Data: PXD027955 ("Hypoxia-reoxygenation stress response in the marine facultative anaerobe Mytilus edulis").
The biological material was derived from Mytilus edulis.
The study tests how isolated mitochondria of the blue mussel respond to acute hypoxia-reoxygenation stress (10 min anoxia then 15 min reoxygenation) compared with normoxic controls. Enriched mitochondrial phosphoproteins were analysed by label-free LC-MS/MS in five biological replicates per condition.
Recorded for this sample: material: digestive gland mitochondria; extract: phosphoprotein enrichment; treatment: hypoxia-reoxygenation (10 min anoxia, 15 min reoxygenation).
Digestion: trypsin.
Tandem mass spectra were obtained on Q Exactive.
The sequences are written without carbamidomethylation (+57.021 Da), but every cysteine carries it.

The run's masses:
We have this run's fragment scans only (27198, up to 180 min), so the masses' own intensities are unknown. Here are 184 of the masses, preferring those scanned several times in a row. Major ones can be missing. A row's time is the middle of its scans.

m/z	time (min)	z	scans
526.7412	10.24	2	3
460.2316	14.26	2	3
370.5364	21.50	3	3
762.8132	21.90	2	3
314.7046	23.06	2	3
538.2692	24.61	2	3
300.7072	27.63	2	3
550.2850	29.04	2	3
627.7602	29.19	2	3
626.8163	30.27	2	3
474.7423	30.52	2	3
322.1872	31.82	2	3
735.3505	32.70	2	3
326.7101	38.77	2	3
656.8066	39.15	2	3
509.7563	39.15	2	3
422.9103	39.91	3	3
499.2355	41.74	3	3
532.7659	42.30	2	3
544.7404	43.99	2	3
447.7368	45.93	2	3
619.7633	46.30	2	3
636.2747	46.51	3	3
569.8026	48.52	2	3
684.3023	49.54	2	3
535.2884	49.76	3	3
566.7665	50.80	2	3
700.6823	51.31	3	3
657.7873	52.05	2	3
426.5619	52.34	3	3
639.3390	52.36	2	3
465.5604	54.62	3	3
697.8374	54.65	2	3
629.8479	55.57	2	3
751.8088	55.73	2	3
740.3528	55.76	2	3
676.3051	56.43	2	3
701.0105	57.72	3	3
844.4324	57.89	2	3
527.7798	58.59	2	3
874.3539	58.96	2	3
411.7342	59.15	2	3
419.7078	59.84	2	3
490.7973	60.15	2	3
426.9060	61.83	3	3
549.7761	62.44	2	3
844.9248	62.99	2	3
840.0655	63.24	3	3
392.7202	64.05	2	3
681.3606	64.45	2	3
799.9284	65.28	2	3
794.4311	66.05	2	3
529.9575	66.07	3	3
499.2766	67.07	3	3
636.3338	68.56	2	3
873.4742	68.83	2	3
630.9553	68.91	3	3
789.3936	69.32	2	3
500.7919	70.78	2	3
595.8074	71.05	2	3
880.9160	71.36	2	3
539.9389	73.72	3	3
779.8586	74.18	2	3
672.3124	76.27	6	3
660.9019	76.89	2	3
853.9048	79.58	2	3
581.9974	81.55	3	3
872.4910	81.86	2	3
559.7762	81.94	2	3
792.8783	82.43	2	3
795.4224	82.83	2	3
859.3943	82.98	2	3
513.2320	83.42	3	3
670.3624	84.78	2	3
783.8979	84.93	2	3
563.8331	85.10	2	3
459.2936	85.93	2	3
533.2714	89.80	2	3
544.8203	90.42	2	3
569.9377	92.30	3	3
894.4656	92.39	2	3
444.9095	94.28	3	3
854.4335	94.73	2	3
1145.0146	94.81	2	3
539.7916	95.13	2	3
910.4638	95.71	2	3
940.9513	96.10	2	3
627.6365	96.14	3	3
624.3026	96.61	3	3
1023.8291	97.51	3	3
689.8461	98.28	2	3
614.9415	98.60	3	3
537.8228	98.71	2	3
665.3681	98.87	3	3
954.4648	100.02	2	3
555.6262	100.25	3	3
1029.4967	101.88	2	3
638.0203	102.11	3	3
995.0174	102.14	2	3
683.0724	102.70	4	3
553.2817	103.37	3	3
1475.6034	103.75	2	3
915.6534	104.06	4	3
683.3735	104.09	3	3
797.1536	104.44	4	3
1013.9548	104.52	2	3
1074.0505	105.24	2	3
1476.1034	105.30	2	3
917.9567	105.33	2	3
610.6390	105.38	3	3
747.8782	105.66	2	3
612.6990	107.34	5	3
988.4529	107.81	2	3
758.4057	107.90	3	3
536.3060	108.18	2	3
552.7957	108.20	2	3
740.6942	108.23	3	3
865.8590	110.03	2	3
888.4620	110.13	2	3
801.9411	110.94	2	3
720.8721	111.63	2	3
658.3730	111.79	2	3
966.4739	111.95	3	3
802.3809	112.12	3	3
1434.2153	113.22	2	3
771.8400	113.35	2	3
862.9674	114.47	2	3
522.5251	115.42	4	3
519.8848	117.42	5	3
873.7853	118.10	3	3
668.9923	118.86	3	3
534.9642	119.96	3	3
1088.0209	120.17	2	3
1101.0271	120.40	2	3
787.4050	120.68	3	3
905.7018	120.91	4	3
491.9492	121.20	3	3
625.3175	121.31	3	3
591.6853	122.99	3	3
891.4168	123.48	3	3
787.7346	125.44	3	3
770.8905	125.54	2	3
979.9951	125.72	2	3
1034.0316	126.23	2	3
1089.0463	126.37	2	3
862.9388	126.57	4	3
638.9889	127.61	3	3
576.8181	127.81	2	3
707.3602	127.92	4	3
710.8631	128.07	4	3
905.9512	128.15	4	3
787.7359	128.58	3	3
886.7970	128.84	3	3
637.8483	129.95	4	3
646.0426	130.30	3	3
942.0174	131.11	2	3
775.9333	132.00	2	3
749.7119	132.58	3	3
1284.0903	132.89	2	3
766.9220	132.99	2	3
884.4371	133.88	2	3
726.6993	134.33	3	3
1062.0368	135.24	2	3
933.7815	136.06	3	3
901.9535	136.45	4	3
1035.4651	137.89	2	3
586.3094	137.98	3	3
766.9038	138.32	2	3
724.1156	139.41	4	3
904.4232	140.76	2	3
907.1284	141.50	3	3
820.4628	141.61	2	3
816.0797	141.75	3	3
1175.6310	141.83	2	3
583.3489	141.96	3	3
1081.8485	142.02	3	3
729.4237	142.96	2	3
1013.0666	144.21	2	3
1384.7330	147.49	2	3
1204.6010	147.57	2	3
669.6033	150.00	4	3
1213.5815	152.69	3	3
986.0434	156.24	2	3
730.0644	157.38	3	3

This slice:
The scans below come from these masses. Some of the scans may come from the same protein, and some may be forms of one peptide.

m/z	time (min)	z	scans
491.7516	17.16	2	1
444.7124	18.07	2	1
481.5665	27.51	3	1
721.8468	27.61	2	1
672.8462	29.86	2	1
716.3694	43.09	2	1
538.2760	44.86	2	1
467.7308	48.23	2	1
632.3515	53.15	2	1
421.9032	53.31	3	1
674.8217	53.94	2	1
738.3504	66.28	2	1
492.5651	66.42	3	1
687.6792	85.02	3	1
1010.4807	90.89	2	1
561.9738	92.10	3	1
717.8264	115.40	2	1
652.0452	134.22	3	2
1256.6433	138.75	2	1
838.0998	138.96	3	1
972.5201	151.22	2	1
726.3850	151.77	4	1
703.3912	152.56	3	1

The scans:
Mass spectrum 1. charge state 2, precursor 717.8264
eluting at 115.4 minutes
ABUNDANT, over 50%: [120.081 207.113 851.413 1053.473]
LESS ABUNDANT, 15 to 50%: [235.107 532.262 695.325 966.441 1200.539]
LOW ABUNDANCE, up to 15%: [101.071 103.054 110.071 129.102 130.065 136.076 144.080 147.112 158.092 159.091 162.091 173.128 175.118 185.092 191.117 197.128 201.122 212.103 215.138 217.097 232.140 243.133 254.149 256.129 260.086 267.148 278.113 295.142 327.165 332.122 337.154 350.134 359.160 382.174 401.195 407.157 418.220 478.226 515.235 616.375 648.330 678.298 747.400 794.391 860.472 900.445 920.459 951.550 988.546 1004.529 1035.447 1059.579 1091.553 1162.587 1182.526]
Possible sequences:
  SFFSDGVYNWGR (99%)
Matched peaks: {"imm F": 120.081, "imm Y": 136.076, "y1-NH3+": 158.092, "imm W": 159.091, "y1+": 175.118, "a2+": 207.113, "b2-H2O+": 217.097, "y2+": 232.140, "b2+": 235.107, "internal SDG": 260.086, "internal FF-CO": 267.148, "internal YN": 278.113, "internal FF": 295.142, "internal FSD-H2O": 332.122, "internal FSD": 350.134, "b3+": 382.174, "y3-NH3+": 401.195, "internal FSDG": 407.157, "y3+": 418.220, "y4-NH3+": 515.235, "y4+": 532.262, "y5-NH3+": 678.298, "y5+": 695.325, "y6+": 794.391, "y7+": 851.413, "y8+": 966.441, "y9+": 1053.473, "y10-H2O+": 1182.526, "y10+": 1200.539}

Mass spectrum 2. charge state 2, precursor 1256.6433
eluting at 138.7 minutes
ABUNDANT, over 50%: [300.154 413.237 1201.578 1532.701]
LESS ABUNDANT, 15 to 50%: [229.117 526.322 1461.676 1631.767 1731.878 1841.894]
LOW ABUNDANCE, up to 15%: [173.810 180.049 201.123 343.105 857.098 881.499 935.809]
Possible sequences:
  DIALLQQVVAEMPQEEASYHIK (90%)
Matched peaks: {"a2+": 201.123, "b2+": 229.117, "b3+": 300.154, "b4+": 413.237, "b5+": 526.322, "b8+": 881.499, "y10+": 1201.578, "y13+": 1532.701, "y14+": 1631.767}

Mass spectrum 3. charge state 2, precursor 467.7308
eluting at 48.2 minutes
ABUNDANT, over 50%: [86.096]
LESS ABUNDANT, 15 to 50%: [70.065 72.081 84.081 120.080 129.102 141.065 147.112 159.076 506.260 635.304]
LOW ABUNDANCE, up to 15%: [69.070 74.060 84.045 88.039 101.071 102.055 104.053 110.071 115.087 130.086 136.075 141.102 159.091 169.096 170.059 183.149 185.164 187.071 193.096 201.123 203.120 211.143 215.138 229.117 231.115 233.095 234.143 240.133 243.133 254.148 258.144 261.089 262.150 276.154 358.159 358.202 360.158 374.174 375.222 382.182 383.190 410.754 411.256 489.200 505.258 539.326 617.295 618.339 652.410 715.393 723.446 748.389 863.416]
Possible sequences:
  ADIEMVEK (99%)
Matched peaks: {"imm V": 72.081, "imm E-H2O": 84.045, "imm K-NH3": 84.081, "imm L/I": 86.096, "imm D": 88.039, "imm E": 102.055, "imm M": 104.053, "y1-H2O+": 129.102, "y1-NH3+": 130.086, "y1+": 147.112, "a2+": 159.076, "b2+": 187.071, "internal DI-CO": 201.123, "internal MV-CO": 203.120, "internal IE-CO": 215.138, "internal DI": 229.117, "internal MV": 231.115, "internal EM-CO": 233.095, "internal IE": 243.133, "y2-H2O+": 258.144, "internal EM": 261.089, "y2+": 276.154, "internal DIE": 358.159, "internal EMV": 360.158, "internal IEM": 374.174, "y3+": 375.222, "internal DIEM": 489.200, "y4+": 506.260, "y5-H2O+": 617.295, "y5+": 635.304, "y6+": 748.389, "y7+": 863.416}

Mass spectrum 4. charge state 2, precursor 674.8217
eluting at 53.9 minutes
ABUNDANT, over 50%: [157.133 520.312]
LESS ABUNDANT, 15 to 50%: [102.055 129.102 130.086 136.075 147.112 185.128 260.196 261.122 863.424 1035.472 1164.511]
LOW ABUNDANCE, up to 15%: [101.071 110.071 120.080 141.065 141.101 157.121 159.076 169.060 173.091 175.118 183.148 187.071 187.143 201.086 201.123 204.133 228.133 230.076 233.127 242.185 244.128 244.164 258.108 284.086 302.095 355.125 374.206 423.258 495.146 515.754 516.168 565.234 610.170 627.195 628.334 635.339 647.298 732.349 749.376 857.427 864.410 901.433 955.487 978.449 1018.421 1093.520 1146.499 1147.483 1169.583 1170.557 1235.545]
Possible sequences:
  LAEGDNNDPYLK (99%)
Matched peaks: {"imm E": 102.055, "y1-H2O+": 129.102, "y1-NH3+": 130.086, "imm Y": 136.075, "y1+": 147.112, "a2+": 157.133, "internal EG-CO": 159.076, "internal EG-H2O": 169.060, "internal AE-CO": 173.091, "b2+": 185.128, "internal EG": 187.071, "internal AE": 201.086, "internal DN": 230.076, "internal PY-CO": 233.127, "y2-H2O+": 242.185, "internal AEG": 258.108, "y2+": 260.196, "internal PY": 261.122, "internal EGD-H2O": 284.086, "internal EGD": 302.095, "internal PYL": 374.206, "y3+": 423.258, "y4+": 520.312, "y5+": 635.339, "y6-NH3+": 732.349, "y6+": 749.376, "y7+": 863.424, "y8+": 978.449, "y9+": 1035.472, "y10-H2O+": 1146.499, "y10-NH3+": 1147.483, "y10+": 1164.511, "y11+": 1235.545}

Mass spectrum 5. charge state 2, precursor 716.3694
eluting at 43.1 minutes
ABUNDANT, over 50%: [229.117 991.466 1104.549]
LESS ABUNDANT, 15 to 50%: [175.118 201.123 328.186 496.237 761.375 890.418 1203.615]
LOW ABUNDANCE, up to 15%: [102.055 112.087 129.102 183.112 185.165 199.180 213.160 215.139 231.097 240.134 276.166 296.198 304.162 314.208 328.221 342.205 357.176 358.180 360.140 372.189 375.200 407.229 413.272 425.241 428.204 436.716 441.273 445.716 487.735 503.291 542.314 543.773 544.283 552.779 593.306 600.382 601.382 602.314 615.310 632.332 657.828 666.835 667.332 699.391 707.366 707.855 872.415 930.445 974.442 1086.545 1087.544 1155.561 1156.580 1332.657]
Possible sequences:
  VEVLTEEEKAER (99%)
Matched peaks: {"imm E": 102.055, "imm R-NH3": 112.087, "y1+": 175.118, "internal VL-CO": 185.165, "a2+": 201.123, "internal VL": 213.160, "internal LT": 215.139, "b2+": 229.117, "internal TE": 231.097, "internal VLT-H2O": 296.198, "y2+": 304.162, "internal VLT": 314.208, "b3+": 328.186, "internal TEE": 360.140, "y6-H2O++": 372.189, "y3+": 375.200, "a4+": 413.272, "b4+": 441.273, "y7++": 445.716, "y8++": 496.237, "y4+": 503.291, "b5+": 542.314, "y9-H2O++": 543.773, "y9++": 552.779, "y10-H2O++": 593.306, "y10++": 602.314, "y5-NH3+": 615.310, "y5+": 632.332, "y11-H2O++": 657.828, "y11++": 666.835, "y11++ isotope": 667.332, "prec-H2O++": 707.366, "prec-NH3++": 707.855, "y6+": 761.375, "y7-H2O+": 872.415, "y7+": 890.418, "y8-NH3+": 974.442, "y8+": 991.466, "y9-H2O+": 1086.545, "y9+": 1104.549, "y10+": 1203.615, "y11+": 1332.657}

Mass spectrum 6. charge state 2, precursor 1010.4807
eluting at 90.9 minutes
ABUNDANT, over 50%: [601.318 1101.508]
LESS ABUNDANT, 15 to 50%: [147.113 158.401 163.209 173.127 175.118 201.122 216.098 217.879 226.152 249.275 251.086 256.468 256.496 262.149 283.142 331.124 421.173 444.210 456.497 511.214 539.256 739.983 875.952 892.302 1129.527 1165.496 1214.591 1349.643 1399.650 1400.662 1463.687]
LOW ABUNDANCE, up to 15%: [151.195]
Possible sequences:
  ISGADINAICQEAGM[Oxidation]QAVR (90%)
Matched peaks: {"a2+": 173.127, "y1+": 175.118, "b2+": 201.122, "internal SGA": 216.098, "internal SGAD": 331.124, "b5+": 444.210, "y10-CH4SO+": 1101.508, "y10+": 1165.496, "y11-CH4SO+": 1214.591, "y12+": 1349.643, "b14+": 1400.662, "y13+": 1463.687}

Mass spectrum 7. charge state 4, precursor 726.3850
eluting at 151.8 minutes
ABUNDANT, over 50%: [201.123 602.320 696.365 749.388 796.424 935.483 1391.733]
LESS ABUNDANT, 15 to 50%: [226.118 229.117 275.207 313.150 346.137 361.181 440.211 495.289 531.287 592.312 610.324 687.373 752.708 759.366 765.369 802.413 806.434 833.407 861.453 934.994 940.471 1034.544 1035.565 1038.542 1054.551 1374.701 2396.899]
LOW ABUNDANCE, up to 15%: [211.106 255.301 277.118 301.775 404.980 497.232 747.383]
Possible sequences:
  LGPGGLDPVEVFESLPQILKDCFDKK with an M+1 precursor (90%)
Matched peaks: {"internal SL": 201.123, "internal PQ": 226.118, "internal LD": 229.117, "y2+": 275.207, "internal FE": 277.118, "internal PGGLD": 440.211, "b6+": 495.289, "y13+++": 531.287, "b7-H2O+": 592.312, "b7+": 610.324, "y11-H2O++": 687.373, "y11++": 696.365, "y13++": 796.424, "b9+": 806.434, "b10+": 935.483, "y7+": 940.471, "b11+": 1034.544, "y11-NH3+": 1374.701, "y11+": 1391.733}

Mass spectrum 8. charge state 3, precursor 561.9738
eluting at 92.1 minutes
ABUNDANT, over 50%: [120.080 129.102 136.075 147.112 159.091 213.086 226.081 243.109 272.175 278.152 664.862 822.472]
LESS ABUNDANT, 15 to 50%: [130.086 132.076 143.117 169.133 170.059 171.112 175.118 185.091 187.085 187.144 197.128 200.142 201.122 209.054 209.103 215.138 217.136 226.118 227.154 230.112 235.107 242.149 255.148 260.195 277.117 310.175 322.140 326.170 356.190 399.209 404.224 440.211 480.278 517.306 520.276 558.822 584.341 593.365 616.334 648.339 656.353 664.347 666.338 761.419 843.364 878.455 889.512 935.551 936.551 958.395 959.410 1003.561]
Possible sequences:
  NQLPDINKLQLEMK (99%)
Matched peaks: {"y1-H2O+": 129.102, "y1-NH3+": 130.086, "y1+": 147.112, "b2-NH3+": 226.081, "b2+": 243.109, "y2+": 278.152, "internal LPD": 326.170, "b3+": 356.190, "internal PDIN": 440.211, "y4+": 520.276, "y9++": 558.822, "y10++": 616.334, "y5+": 648.339, "y11-NH3++": 656.353, "y11++": 664.862, "y6+": 761.419, "y7+": 889.512, "y8+": 1003.561}

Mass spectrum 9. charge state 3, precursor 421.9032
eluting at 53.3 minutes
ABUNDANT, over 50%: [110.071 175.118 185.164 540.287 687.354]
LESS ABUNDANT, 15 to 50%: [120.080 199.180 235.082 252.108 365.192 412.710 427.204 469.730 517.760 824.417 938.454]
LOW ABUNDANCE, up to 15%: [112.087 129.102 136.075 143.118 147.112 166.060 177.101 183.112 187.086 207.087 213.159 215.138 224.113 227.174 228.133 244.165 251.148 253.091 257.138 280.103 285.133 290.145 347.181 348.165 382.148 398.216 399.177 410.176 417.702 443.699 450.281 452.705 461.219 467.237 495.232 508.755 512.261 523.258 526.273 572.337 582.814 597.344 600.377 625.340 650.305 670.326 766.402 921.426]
Possible sequences:
  VLLNHFIHDR (99%)
Matched peaks: {"imm H": 110.071, "imm R-NH3": 112.087, "imm F": 120.080, "y1+": 175.118, "a2+": 185.164, "internal LL-CO": 199.180, "b2+": 213.159, "internal NH-CO": 224.113, "internal LL": 227.174, "internal LN": 228.133, "internal IH": 251.148, "internal NH": 252.108, "internal HD": 253.091, "internal HF-CO": 257.138, "internal HF": 285.133, "y2+": 290.145, "internal LNH": 365.192, "internal HFI": 398.216, "internal NHF": 399.177, "y3-NH3+": 410.176, "y6++": 412.710, "y3+": 427.204, "y7-NH3++": 461.219, "y7++": 469.730, "internal LNHF": 512.261, "y8-NH3++": 517.760, "y4-NH3+": 523.258, "y8++": 526.273, "y4+": 540.287, "y9++": 582.814, "y5-NH3+": 670.326, "y5+": 687.354, "y6+": 824.417, "y7-NH3+": 921.426, "y7+": 938.454}

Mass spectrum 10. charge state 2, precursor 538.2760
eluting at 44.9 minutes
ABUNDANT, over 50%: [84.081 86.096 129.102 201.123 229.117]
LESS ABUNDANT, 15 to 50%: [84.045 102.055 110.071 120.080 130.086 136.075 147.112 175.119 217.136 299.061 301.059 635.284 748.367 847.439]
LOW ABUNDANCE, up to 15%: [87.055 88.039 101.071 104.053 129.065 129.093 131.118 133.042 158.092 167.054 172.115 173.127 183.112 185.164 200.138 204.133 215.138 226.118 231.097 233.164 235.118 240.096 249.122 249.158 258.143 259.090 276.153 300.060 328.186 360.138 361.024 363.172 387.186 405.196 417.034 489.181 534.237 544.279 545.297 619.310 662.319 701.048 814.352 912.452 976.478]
Against scan 5, the neutral mass is about 356.19 Da lighter. The peaks in common include scan 5's b2+ and b3+. Moved by the same mass: scan 5's y5+ to 276.153 (y2+ here), y6+ to 405.196 (y3+ here), y7+ to 534.237 (y4+ here), y8+ to 635.284 (y5+ here), y9+ to 748.367 (y6+ here).
Possible sequences:
  VEVLTEEEK (90%)
Matched peaks: {"imm E-H2O": 84.045, "imm K-NH3": 84.081, "imm L/I": 86.096, "imm E": 102.055, "y1-H2O+": 129.102, "y1-NH3+": 130.086, "y1+": 147.112, "a2+": 201.123, "internal LT": 215.138, "b2+": 229.117, "internal TE": 231.097, "y2-H2O+": 258.143, "internal EE": 259.090, "y2+": 276.153, "b3+": 328.186, "internal TEE": 360.138, "y3-H2O+": 387.186, "y3+": 405.196, "internal TEEE": 489.181, "y4+": 534.237, "y5+": 635.284, "y6+": 748.367, "y7+": 847.439, "y8+": 976.478}

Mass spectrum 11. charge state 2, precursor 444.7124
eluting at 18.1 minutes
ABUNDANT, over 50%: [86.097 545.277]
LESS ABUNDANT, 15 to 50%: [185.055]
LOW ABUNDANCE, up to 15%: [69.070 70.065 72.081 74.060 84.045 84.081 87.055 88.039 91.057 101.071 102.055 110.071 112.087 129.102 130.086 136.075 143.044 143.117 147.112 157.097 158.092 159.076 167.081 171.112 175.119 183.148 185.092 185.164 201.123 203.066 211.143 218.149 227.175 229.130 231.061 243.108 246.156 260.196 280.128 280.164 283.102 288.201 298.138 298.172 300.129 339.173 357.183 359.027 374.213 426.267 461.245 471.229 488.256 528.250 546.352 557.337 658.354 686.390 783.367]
Possible sequences:
  DDIGNQAR (99%)
Matched peaks: {"imm Q-NH3": 84.045, "imm L/I": 86.097, "imm N": 87.055, "a1+": 88.039, "imm Q": 101.071, "imm R-NH3": 112.087, "internal IG-CO": 143.117, "y1-NH3+": 158.092, "internal IG": 171.112, "y1+": 175.119, "a2+": 203.066, "y2-NH3+": 229.130, "b2+": 231.061, "internal NQ": 243.108, "y2+": 246.156, "internal GNQ": 300.129, "y3-NH3+": 357.183, "y3+": 374.213, "y4-NH3+": 471.229, "y4+": 488.256, "y5-NH3+": 528.250, "y5+": 545.277, "y6+": 658.354}

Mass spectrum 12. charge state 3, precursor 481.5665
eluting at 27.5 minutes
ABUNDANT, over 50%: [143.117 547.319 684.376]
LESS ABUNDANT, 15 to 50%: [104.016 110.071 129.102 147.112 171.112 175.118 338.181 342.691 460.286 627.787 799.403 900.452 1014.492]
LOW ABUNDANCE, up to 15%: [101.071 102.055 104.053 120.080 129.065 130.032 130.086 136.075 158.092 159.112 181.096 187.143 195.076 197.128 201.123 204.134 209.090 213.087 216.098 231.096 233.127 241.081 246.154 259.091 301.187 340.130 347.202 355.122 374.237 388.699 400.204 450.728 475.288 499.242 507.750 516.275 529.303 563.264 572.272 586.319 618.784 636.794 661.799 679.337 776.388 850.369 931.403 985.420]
Possible sequences:
  AVEENTDHSLTAR (99%)
Matched peaks: {"imm E": 102.055, "imm H": 110.071, "a2+": 143.117, "y1-NH3+": 158.092, "b2+": 171.112, "y1+": 175.118, "internal SL": 201.123, "internal NT": 216.098, "internal EE-CO": 231.096, "internal EE-H2O": 241.081, "y2+": 246.154, "internal EE": 259.091, "internal HSL": 338.181, "y6++": 342.691, "y3+": 347.202, "y7++": 400.204, "y8++": 450.728, "y4+": 460.286, "y9++": 507.750, "y5-H2O+": 529.303, "y5+": 547.319, "y10-H2O++": 563.264, "y10++": 572.272, "y11-H2O++": 627.787, "y11++": 636.794, "y6+": 684.376, "y7+": 799.403, "y8+": 900.452, "y9+": 1014.492}

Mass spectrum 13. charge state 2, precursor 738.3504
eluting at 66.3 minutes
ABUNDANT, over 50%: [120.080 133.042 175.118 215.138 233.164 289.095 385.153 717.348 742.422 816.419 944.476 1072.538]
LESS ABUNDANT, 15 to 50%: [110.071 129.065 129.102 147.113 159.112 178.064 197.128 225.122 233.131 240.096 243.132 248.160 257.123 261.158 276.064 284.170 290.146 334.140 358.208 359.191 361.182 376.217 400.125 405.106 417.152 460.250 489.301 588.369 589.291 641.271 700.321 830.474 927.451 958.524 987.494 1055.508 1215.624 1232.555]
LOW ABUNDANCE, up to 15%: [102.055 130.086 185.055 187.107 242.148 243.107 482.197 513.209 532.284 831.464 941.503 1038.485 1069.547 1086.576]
Possible sequences:
  ELCQQVQEVADR with an M+1 precursor (90%)
  CDETEVPITFHK (5%)
Matched peaks, assuming the first: {"a1+": 102.055, "imm C(cam)": 133.042, "y1+": 175.118, "a2+": 215.138, "b2-H2O+": 225.122, "b2+": 243.132, "internal QQ": 257.123, "internal CQ": 289.095, "y2+": 290.146, "y3+": 361.182, "b3-H2O+": 385.153, "internal CQQ": 417.152, "y4+": 460.250, "b4-H2O+": 513.209, "y5+": 589.291, "b5-H2O+": 641.271, "y6-NH3+": 700.321, "y6+": 717.348, "y7+": 816.419, "y8-NH3+": 927.451, "y8+": 944.476, "y9-NH3+": 1055.508, "y9+": 1072.538, "y10+": 1232.555}

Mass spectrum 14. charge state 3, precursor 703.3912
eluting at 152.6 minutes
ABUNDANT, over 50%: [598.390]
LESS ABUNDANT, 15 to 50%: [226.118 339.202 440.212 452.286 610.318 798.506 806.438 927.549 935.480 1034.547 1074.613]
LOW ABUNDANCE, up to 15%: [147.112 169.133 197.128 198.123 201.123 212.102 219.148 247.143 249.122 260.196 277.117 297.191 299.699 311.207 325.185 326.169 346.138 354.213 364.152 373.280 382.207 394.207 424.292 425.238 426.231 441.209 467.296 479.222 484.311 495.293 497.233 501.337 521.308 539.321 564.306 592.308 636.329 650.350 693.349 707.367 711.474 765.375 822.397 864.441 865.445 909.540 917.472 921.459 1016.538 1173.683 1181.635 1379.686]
Possible sequences:
  LGPGGLDPVEVFESLPQILK (99%)
Matched peaks: {"y1+": 147.112, "internal PV-CO": 169.133, "internal PV": 197.128, "internal PQ-CO": 198.123, "internal SL": 201.123, "internal GPG": 212.102, "internal VF-CO": 219.148, "internal PQ": 226.118, "internal VF": 247.143, "internal FE-CO": 249.122, "y2+": 260.196, "internal FE": 277.117, "a4+": 297.191, "y5++": 299.699, "b4+": 325.185, "internal LDP": 326.169, "internal LPQ": 339.202, "internal FES-H2O": 346.138, "a5+": 354.213, "internal FES": 364.152, "y3+": 373.280, "b5+": 382.207, "internal LDPV": 425.238, "internal SLPQ": 426.231, "internal PGGLD": 440.212, "internal LPQI": 452.286, "a6+": 467.296, "y4-NH3+": 484.311, "b6+": 495.293, "y4+": 501.337, "b7-H2O+": 592.308, "y5+": 598.390, "b7+": 610.318, "b8+": 707.367, "y6+": 711.474, "y7+": 798.506, "b9+": 806.438, "y8-H2O+": 909.540, "b10-H2O+": 917.472, "y8+": 927.549, "b10+": 935.480, "b11-H2O+": 1016.538, "b11+": 1034.547, "y9+": 1074.613, "y10+": 1173.683, "b14-H2O+": 1379.686}

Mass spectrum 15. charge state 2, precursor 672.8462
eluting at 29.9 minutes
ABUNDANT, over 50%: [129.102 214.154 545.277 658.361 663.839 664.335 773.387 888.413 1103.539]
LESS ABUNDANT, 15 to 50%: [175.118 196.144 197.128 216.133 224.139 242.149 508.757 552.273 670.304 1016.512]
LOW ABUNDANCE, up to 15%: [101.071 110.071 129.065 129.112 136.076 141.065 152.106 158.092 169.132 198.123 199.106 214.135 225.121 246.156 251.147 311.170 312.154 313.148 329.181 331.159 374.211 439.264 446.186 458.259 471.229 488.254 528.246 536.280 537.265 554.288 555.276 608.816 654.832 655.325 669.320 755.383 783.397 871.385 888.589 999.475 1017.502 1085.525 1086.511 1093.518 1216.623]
Against scan 11, the neutral mass is about 456.27 Da heavier. The peaks in common include scan 11's y1+, y2+, y3+, y4+, y5+ and y6+.
Possible sequences:
  QLSKDDIGNQAR (99%)
Matched peaks: {"a1+": 101.071, "imm R": 129.112, "y1-NH3+": 158.092, "y1+": 175.118, "internal SK-H2O": 198.123, "a2+": 214.154, "internal SK": 216.133, "b2-H2O+": 224.139, "b2-NH3+": 225.121, "b2+": 242.149, "y2+": 246.156, "b3-H2O+": 311.170, "b3-NH3+": 312.154, "internal SKD-H2O": 313.148, "b3+": 329.181, "internal SKD": 331.159, "y3+": 374.211, "b4-H2O+": 439.264, "internal SKDD": 446.186, "y4-NH3+": 471.229, "y4+": 488.254, "y9++": 508.757, "y5-NH3+": 528.246, "y5+": 545.277, "y10++": 552.273, "b5-H2O+": 554.288, "b5-NH3+": 555.276, "y11++": 608.816, "y6+": 658.361, "prec-H2O++": 663.839, "prec-NH3++": 664.335, "b6-H2O+": 669.320, "b6-NH3+": 670.304, "y7-H2O+": 755.383, "y7+": 773.387, "y8-NH3+": 871.385, "y8+": 888.413, "y9-NH3+": 999.475, "y9+": 1016.512, "y10-H2O+": 1085.525, "y10-NH3+": 1086.511, "y10+": 1103.539, "y11+": 1216.623}

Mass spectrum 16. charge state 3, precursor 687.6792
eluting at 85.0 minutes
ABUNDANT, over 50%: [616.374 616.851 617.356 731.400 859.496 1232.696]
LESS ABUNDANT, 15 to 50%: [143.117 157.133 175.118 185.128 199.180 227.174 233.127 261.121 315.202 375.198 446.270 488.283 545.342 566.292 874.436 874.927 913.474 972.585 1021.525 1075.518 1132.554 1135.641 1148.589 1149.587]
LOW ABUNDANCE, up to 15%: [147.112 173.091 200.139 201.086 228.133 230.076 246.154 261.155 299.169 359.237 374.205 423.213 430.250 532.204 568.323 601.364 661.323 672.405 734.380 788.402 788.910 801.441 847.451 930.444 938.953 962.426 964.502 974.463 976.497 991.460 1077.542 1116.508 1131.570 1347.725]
Against scan 4, the neutral mass is about 712.39 Da heavier. Recurring here: scan 4's b2+. Moved by the same mass: scan 4's y1+ to 859.496 (y8+ here), y2+ to 972.585 (y9+ here), y3+ to 1135.641 (y10+ here), y4+ to 1232.696 (y11+ here), y5+ to 1347.725 (y12+ here).
Possible sequences:
  LAEGDNNDPYLKDAVSIAR (99%)
Matched peaks: {"a2+": 157.133, "internal AE-CO": 173.091, "y1+": 175.118, "b2+": 185.128, "internal AE": 201.086, "internal DN": 230.076, "internal PY-CO": 233.127, "y2+": 246.154, "internal PY": 261.121, "y3+": 359.237, "internal PYL": 374.205, "y8++": 430.250, "y4+": 446.270, "y5+": 545.342, "y10++": 568.323, "y6+": 616.374, "y11++": 616.851, "y11++ isotope": 617.356, "y7+": 731.400, "y14++": 788.402, "y14++ isotope": 788.910, "y8+": 859.496, "y16++": 874.436, "y17-NH3++": 930.444, "y17++": 938.953, "y9+": 972.585, "y18++": 974.463, "y10+": 1135.641, "y11+": 1232.696, "y12+": 1347.725}

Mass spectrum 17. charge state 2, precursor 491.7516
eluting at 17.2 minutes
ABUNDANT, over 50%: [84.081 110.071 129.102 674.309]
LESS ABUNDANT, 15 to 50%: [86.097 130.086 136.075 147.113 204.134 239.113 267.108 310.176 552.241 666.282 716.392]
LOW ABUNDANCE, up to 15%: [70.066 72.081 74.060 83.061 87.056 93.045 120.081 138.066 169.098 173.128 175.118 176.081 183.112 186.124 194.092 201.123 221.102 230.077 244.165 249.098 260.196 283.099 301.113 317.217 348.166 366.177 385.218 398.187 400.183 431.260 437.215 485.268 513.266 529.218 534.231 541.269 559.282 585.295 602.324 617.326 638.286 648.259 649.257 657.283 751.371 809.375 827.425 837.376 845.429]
Possible sequences:
  HEVADNIGK (99%)
Matched peaks: {"imm V": 72.081, "imm K-NH3": 84.081, "imm L/I": 86.097, "imm N": 87.056, "imm H": 110.071, "y1-H2O+": 129.102, "y1-NH3+": 130.086, "y1+": 147.113, "y2-H2O+": 186.124, "y2+": 204.134, "internal DN": 230.077, "a2+": 239.113, "b2-H2O+": 249.098, "b2+": 267.108, "internal ADN": 301.113, "y3+": 317.217, "b3-H2O+": 348.166, "b3+": 366.177, "internal VADN": 400.183, "y4+": 431.260, "b4+": 437.215, "b5-H2O+": 534.231, "b5+": 552.241, "y6+": 617.326, "a6+": 638.286, "b6-NH3+": 649.257, "b6+": 666.282, "y7+": 716.392, "y8-H2O+": 827.425, "y8+": 845.429}

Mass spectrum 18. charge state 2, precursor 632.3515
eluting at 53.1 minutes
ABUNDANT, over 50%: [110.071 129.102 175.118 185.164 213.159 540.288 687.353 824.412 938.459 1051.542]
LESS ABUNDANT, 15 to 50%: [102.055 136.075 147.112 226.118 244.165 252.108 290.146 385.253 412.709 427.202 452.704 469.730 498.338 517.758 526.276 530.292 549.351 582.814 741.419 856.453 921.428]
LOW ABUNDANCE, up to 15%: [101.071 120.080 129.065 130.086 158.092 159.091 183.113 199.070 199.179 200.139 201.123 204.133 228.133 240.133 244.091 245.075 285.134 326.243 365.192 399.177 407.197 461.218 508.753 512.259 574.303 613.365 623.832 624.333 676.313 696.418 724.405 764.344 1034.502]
Same neutral mass as scan 9, at another charge and at about the same time. Recurring here: that scan's y4+, y5+, y6+, y6++, y7+, y7++, y8++ and y9++.
Possible sequences:
  VLLNHFIHDR (99%)
Matched peaks: {"imm H": 110.071, "imm F": 120.080, "y1-NH3+": 158.092, "y1+": 175.118, "a2+": 185.164, "internal LN-CO": 200.139, "b2+": 213.159, "internal LN": 228.133, "internal NH": 252.108, "internal HF": 285.134, "y2+": 290.146, "b3+": 326.243, "internal LNH": 365.192, "internal NHF": 399.177, "y6++": 412.709, "y3+": 427.202, "y7-NH3++": 461.218, "y7++": 469.730, "internal LNHF": 512.259, "y8-NH3++": 517.758, "y8++": 526.276, "y4+": 540.288, "y9-NH3++": 574.303, "y9++": 582.814, "prec-NH3++": 623.832, "prec-NH3++ isotope": 624.333, "y5+": 687.353, "a6+": 696.418, "b6+": 724.405, "y6+": 824.412, "y7-NH3+": 921.428, "y7+": 938.459, "y8-NH3+": 1034.502, "y8+": 1051.542}

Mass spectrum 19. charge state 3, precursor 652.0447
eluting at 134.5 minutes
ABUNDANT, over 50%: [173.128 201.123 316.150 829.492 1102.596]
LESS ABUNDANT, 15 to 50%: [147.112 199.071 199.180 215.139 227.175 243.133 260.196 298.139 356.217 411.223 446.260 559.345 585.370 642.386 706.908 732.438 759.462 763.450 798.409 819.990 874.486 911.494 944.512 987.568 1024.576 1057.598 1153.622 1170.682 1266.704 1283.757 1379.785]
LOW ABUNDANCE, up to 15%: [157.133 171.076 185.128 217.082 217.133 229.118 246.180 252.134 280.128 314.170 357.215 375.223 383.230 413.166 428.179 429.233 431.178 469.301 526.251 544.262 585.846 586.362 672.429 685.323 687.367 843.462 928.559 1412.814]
Possible sequences:
  ALELEATSPIVPFTVIPR with an M+1 precursor (85%)
Matched peaks: {"a2+": 157.133, "b2+": 185.128, "b3+": 314.170, "y5+": 585.370, "y6+": 732.438, "y7+": 829.492, "y8+": 928.559}

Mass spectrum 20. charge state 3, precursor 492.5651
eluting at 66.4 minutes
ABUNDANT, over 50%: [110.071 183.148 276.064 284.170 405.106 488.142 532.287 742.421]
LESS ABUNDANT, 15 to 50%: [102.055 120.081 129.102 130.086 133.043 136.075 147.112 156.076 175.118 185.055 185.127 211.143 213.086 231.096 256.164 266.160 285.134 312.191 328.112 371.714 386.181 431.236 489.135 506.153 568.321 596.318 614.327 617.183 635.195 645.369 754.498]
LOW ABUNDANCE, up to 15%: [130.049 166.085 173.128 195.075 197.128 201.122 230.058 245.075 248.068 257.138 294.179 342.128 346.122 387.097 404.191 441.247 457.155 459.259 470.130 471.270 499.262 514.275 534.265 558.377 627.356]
Possible sequences:
  CDETEVPITFHK (99%)
Matched peaks: {"imm E": 102.055, "imm H": 110.071, "imm F": 120.081, "y1-H2O+": 129.102, "y1-NH3+": 130.086, "a1+": 133.043, "y1+": 147.112, "internal PI-CO": 183.148, "internal VP": 197.128, "internal PI": 211.143, "internal ET-H2O": 213.086, "internal ET": 231.096, "internal DE": 245.075, "a2+": 248.068, "internal FH-CO": 257.138, "y2-H2O+": 266.160, "b2+": 276.064, "y2+": 284.170, "internal FH": 285.134, "internal PIT-H2O": 294.179, "internal PIT": 312.191, "internal DET-H2O": 328.112, "internal DET": 346.122, "y6++": 371.714, "internal TFH": 386.181, "b3-H2O+": 387.097, "b3+": 405.106, "y3+": 431.236, "internal PITF": 459.259, "b4-H2O+": 488.142, "internal ITFH": 499.262, "b4+": 506.153, "y4-H2O+": 514.275, "y4+": 532.287, "internal PITFH": 596.318, "b5-H2O+": 617.183, "y5-H2O+": 627.356, "b5+": 635.195, "y5+": 645.369, "y6+": 742.421}

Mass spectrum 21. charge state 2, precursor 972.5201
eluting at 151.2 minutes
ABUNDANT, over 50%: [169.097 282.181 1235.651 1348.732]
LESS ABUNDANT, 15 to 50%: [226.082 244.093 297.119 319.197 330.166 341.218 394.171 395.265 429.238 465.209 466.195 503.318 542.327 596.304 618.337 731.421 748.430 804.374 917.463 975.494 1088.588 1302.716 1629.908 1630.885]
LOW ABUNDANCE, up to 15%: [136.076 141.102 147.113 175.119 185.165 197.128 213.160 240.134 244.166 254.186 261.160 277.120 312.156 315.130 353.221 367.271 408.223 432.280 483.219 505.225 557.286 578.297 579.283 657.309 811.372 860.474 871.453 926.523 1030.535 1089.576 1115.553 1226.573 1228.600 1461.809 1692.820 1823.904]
Possible sequences:
  ENAPAIIFIDEIDAIATK (99%)
Matched peaks: {"internal AP-CO": 141.102, "y1+": 147.113, "internal AP": 169.097, "b2-H2O+": 226.082, "internal APA": 240.134, "b2+": 244.093, "internal IF": 261.160, "internal PAI": 282.181, "b3-H2O+": 297.119, "b3+": 315.130, "y3+": 319.197, "b4-H2O+": 394.171, "internal PAII": 395.265, "y4+": 432.280, "b5-H2O+": 465.209, "b5-NH3+": 466.195, "b5+": 483.219, "y5+": 503.318, "internal FIDE": 505.225, "b6-H2O+": 578.297, "b6-NH3+": 579.283, "b6+": 596.304, "y6+": 618.337, "y7+": 731.421, "y8+": 860.474, "y9+": 975.494, "y10+": 1088.588, "y11+": 1235.651, "y12+": 1348.732, "y13+": 1461.809, "y15+": 1629.908}

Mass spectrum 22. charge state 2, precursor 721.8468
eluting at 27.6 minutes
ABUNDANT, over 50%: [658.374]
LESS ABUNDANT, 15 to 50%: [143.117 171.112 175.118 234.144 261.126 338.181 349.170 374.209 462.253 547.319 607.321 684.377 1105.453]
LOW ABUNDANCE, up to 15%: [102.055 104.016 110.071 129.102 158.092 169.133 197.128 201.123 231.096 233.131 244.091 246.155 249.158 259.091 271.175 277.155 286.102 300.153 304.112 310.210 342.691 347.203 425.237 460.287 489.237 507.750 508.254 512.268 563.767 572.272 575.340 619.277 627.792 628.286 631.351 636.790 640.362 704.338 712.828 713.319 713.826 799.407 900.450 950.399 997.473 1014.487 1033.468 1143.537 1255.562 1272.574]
Same neutral mass as scan 12, at another charge and at about the same time. Shared peaks include scan 12's y6+, y6++, y7+, y8+, y9+, y9++, y10++ and y11++.
Possible sequences:
  AVEENTDHSLTAR (99%)
Matched peaks: {"imm E": 102.055, "imm H": 110.071, "a2+": 143.117, "y1-NH3+": 158.092, "b2+": 171.112, "y1+": 175.118, "y2+": 246.155, "b3+": 300.153, "internal HSL": 338.181, "y6++": 342.691, "y3+": 347.203, "y4+": 460.287, "y9++": 507.750, "y5+": 547.319, "y10++": 572.272, "y11-H2O++": 627.792, "y11-NH3++": 628.286, "y11++": 636.790, "y6+": 684.377, "y7+": 799.407, "y8+": 900.450, "y9-NH3+": 997.473, "y9+": 1014.487, "y10+": 1143.537, "y11-NH3+": 1255.562, "y11+": 1272.574}

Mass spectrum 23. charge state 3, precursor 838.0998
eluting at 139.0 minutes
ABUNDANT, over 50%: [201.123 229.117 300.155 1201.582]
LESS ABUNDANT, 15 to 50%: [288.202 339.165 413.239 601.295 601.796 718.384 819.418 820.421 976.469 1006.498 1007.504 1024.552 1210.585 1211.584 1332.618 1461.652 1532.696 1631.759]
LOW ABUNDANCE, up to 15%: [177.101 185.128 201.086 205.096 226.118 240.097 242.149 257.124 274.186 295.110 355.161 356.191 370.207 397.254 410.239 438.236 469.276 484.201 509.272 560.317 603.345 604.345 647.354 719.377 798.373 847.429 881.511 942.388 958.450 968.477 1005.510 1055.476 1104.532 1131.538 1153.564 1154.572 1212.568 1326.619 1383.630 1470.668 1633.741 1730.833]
Same neutral mass as scan 2, in a different charge state and at about the same time. The peaks in common include that scan's b2+, b3+, b4+, b8+, y10+, y13+ and y14+.
Possible sequences:
  DIALLQQVVAEMPQEEASYHIK (99%)
Matched peaks: {"internal IA": 185.128, "internal AE": 201.086, "a2+": 201.123, "internal PQ": 226.118, "b2+": 229.117, "internal LQ": 242.149, "internal QQ": 257.124, "b3+": 300.155, "internal PQE": 355.161, "internal QQV": 356.191, "internal LQQ": 370.207, "y3+": 397.254, "b4+": 413.239, "internal LQQV": 469.276, "internal PQEE": 484.201, "y4+": 560.317, "y10++": 601.295, "y10++ isotope": 601.796, "y5+": 647.354, "y6+": 718.384, "y7+": 847.429, "b8+": 881.511, "y8-H2O+": 958.450, "y8+": 976.469, "y9+": 1104.532, "y10+": 1201.582, "y11+": 1332.618, "y12+": 1461.652, "y13+": 1532.696, "y14+": 1631.759, "y15+": 1730.833}

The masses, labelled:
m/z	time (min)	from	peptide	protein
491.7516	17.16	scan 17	HEVADNIGK	CYP3A (A0A8S3QVL4)
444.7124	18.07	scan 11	DDIGNQAR	BAX (A0A8S3Q714)
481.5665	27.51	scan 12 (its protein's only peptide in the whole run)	AVEENTDHSLTAR	TTC7 (A0A8S3VAK3) (rests on one peptide)
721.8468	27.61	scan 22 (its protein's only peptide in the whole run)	AVEENTDHSLTAR	TTC7 (A0A8S3VAK3) (rests on one peptide)
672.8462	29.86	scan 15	QLSKDDIGNQAR	BAX (A0A8S3Q714)
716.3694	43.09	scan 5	VEVLTEEEKAER	Hsp90 chaperone protein kinase-targeting subunit (A0A8S3SFA7)
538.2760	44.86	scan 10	VEVLTEEEK	Hsp90 chaperone protein kinase-targeting subunit (A0A8S3SFA7)
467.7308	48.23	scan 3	ADIEMVEK	CYP3A (A0A8S3QVL4)
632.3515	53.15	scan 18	VLLNHFIHDR	BAX (A0A8S3Q714)
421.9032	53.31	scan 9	VLLNHFIHDR	BAX (A0A8S3Q714)
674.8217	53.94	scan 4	LAEGDNNDPYLK	CYP3A (A0A8S3QVL4)
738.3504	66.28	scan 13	ELCQQVQEVADR with an M+1 precursor	RNA helicase (A0A8S3SL76)
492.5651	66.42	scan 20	CDETEVPITFHK	CYP3A (A0A8S3QVL4)
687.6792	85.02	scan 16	LAEGDNNDPYLKDAVSIAR	CYP3A (A0A8S3QVL4)
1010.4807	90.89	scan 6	ISGADINAICQEAGM[Oxidation]QAVR	26S proteasome regulatory subunit 6B (A0A8S3R7C5)
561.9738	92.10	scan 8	NQLPDINKLQLEMK	Hsp90 chaperone protein kinase-targeting subunit (A0A8S3SFA7)
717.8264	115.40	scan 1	SFFSDGVYNWGR	BAX (A0A8S3Q714)
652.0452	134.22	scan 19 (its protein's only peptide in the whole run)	ALELEATSPIVPFTVIPR with an M+1 precursor	TTC7 (A0A8S3VAK3) (rests on one peptide)
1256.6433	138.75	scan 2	DIALLQQVVAEMPQEEASYHIK	Hsp90 chaperone protein kinase-targeting subunit (A0A8S3SFA7)
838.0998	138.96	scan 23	DIALLQQVVAEMPQEEASYHIK	Hsp90 chaperone protein kinase-targeting subunit (A0A8S3SFA7)
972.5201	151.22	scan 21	ENAPAIIFIDEIDAIATK	26S proteasome regulatory subunit 6B (A0A8S3R7C5)
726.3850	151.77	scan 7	LGPGGLDPVEVFESLPQILKDCFDKK with an M+1 precursor	Hsp90 chaperone protein kinase-targeting subunit (A0A8S3SFA7)
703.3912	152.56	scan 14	LGPGGLDPVEVFESLPQILK	Hsp90 chaperone protein kinase-targeting subunit (A0A8S3SFA7)

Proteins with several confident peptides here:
- Scans 1, 9, 11, 15 and 18: 4 peptides of BAX (MEDL_7787, A0A8S3Q714). These scans cover residues 23-44 and 116-127 of its 209 residues.
- Scans 2, 5, 7, 8, 10, 14 and 23: 6 peptides of Hsp90 chaperone protein kinase-targeting subunit (MEDL_31405, A0A8S3SFA7). These scans cover residues 76-89, 136-147 and 287-334 of its 375 residues.
- Scans 3, 4, 16, 17 and 20: 5 peptides of CYP3A (MEDL_13634, A0A8S3QVL4). These scans cover residues 62-69, 107-125, 349-357 and 483-494 of its 577 residues.
- Scans 6 and 21: 2 peptides of 26S proteasome regulatory subunit 6B (MEDL_19570, A0A8S3R7C5). These scans cover residues 244-261 and 358-376 of its 406 residues.
- Scans 12, 19 and 22: 2 peptides of TTC7 (MEDL_64937, A0A8S3VAK3). These scans cover residues 409-421 and 779-796 of its 799 residues.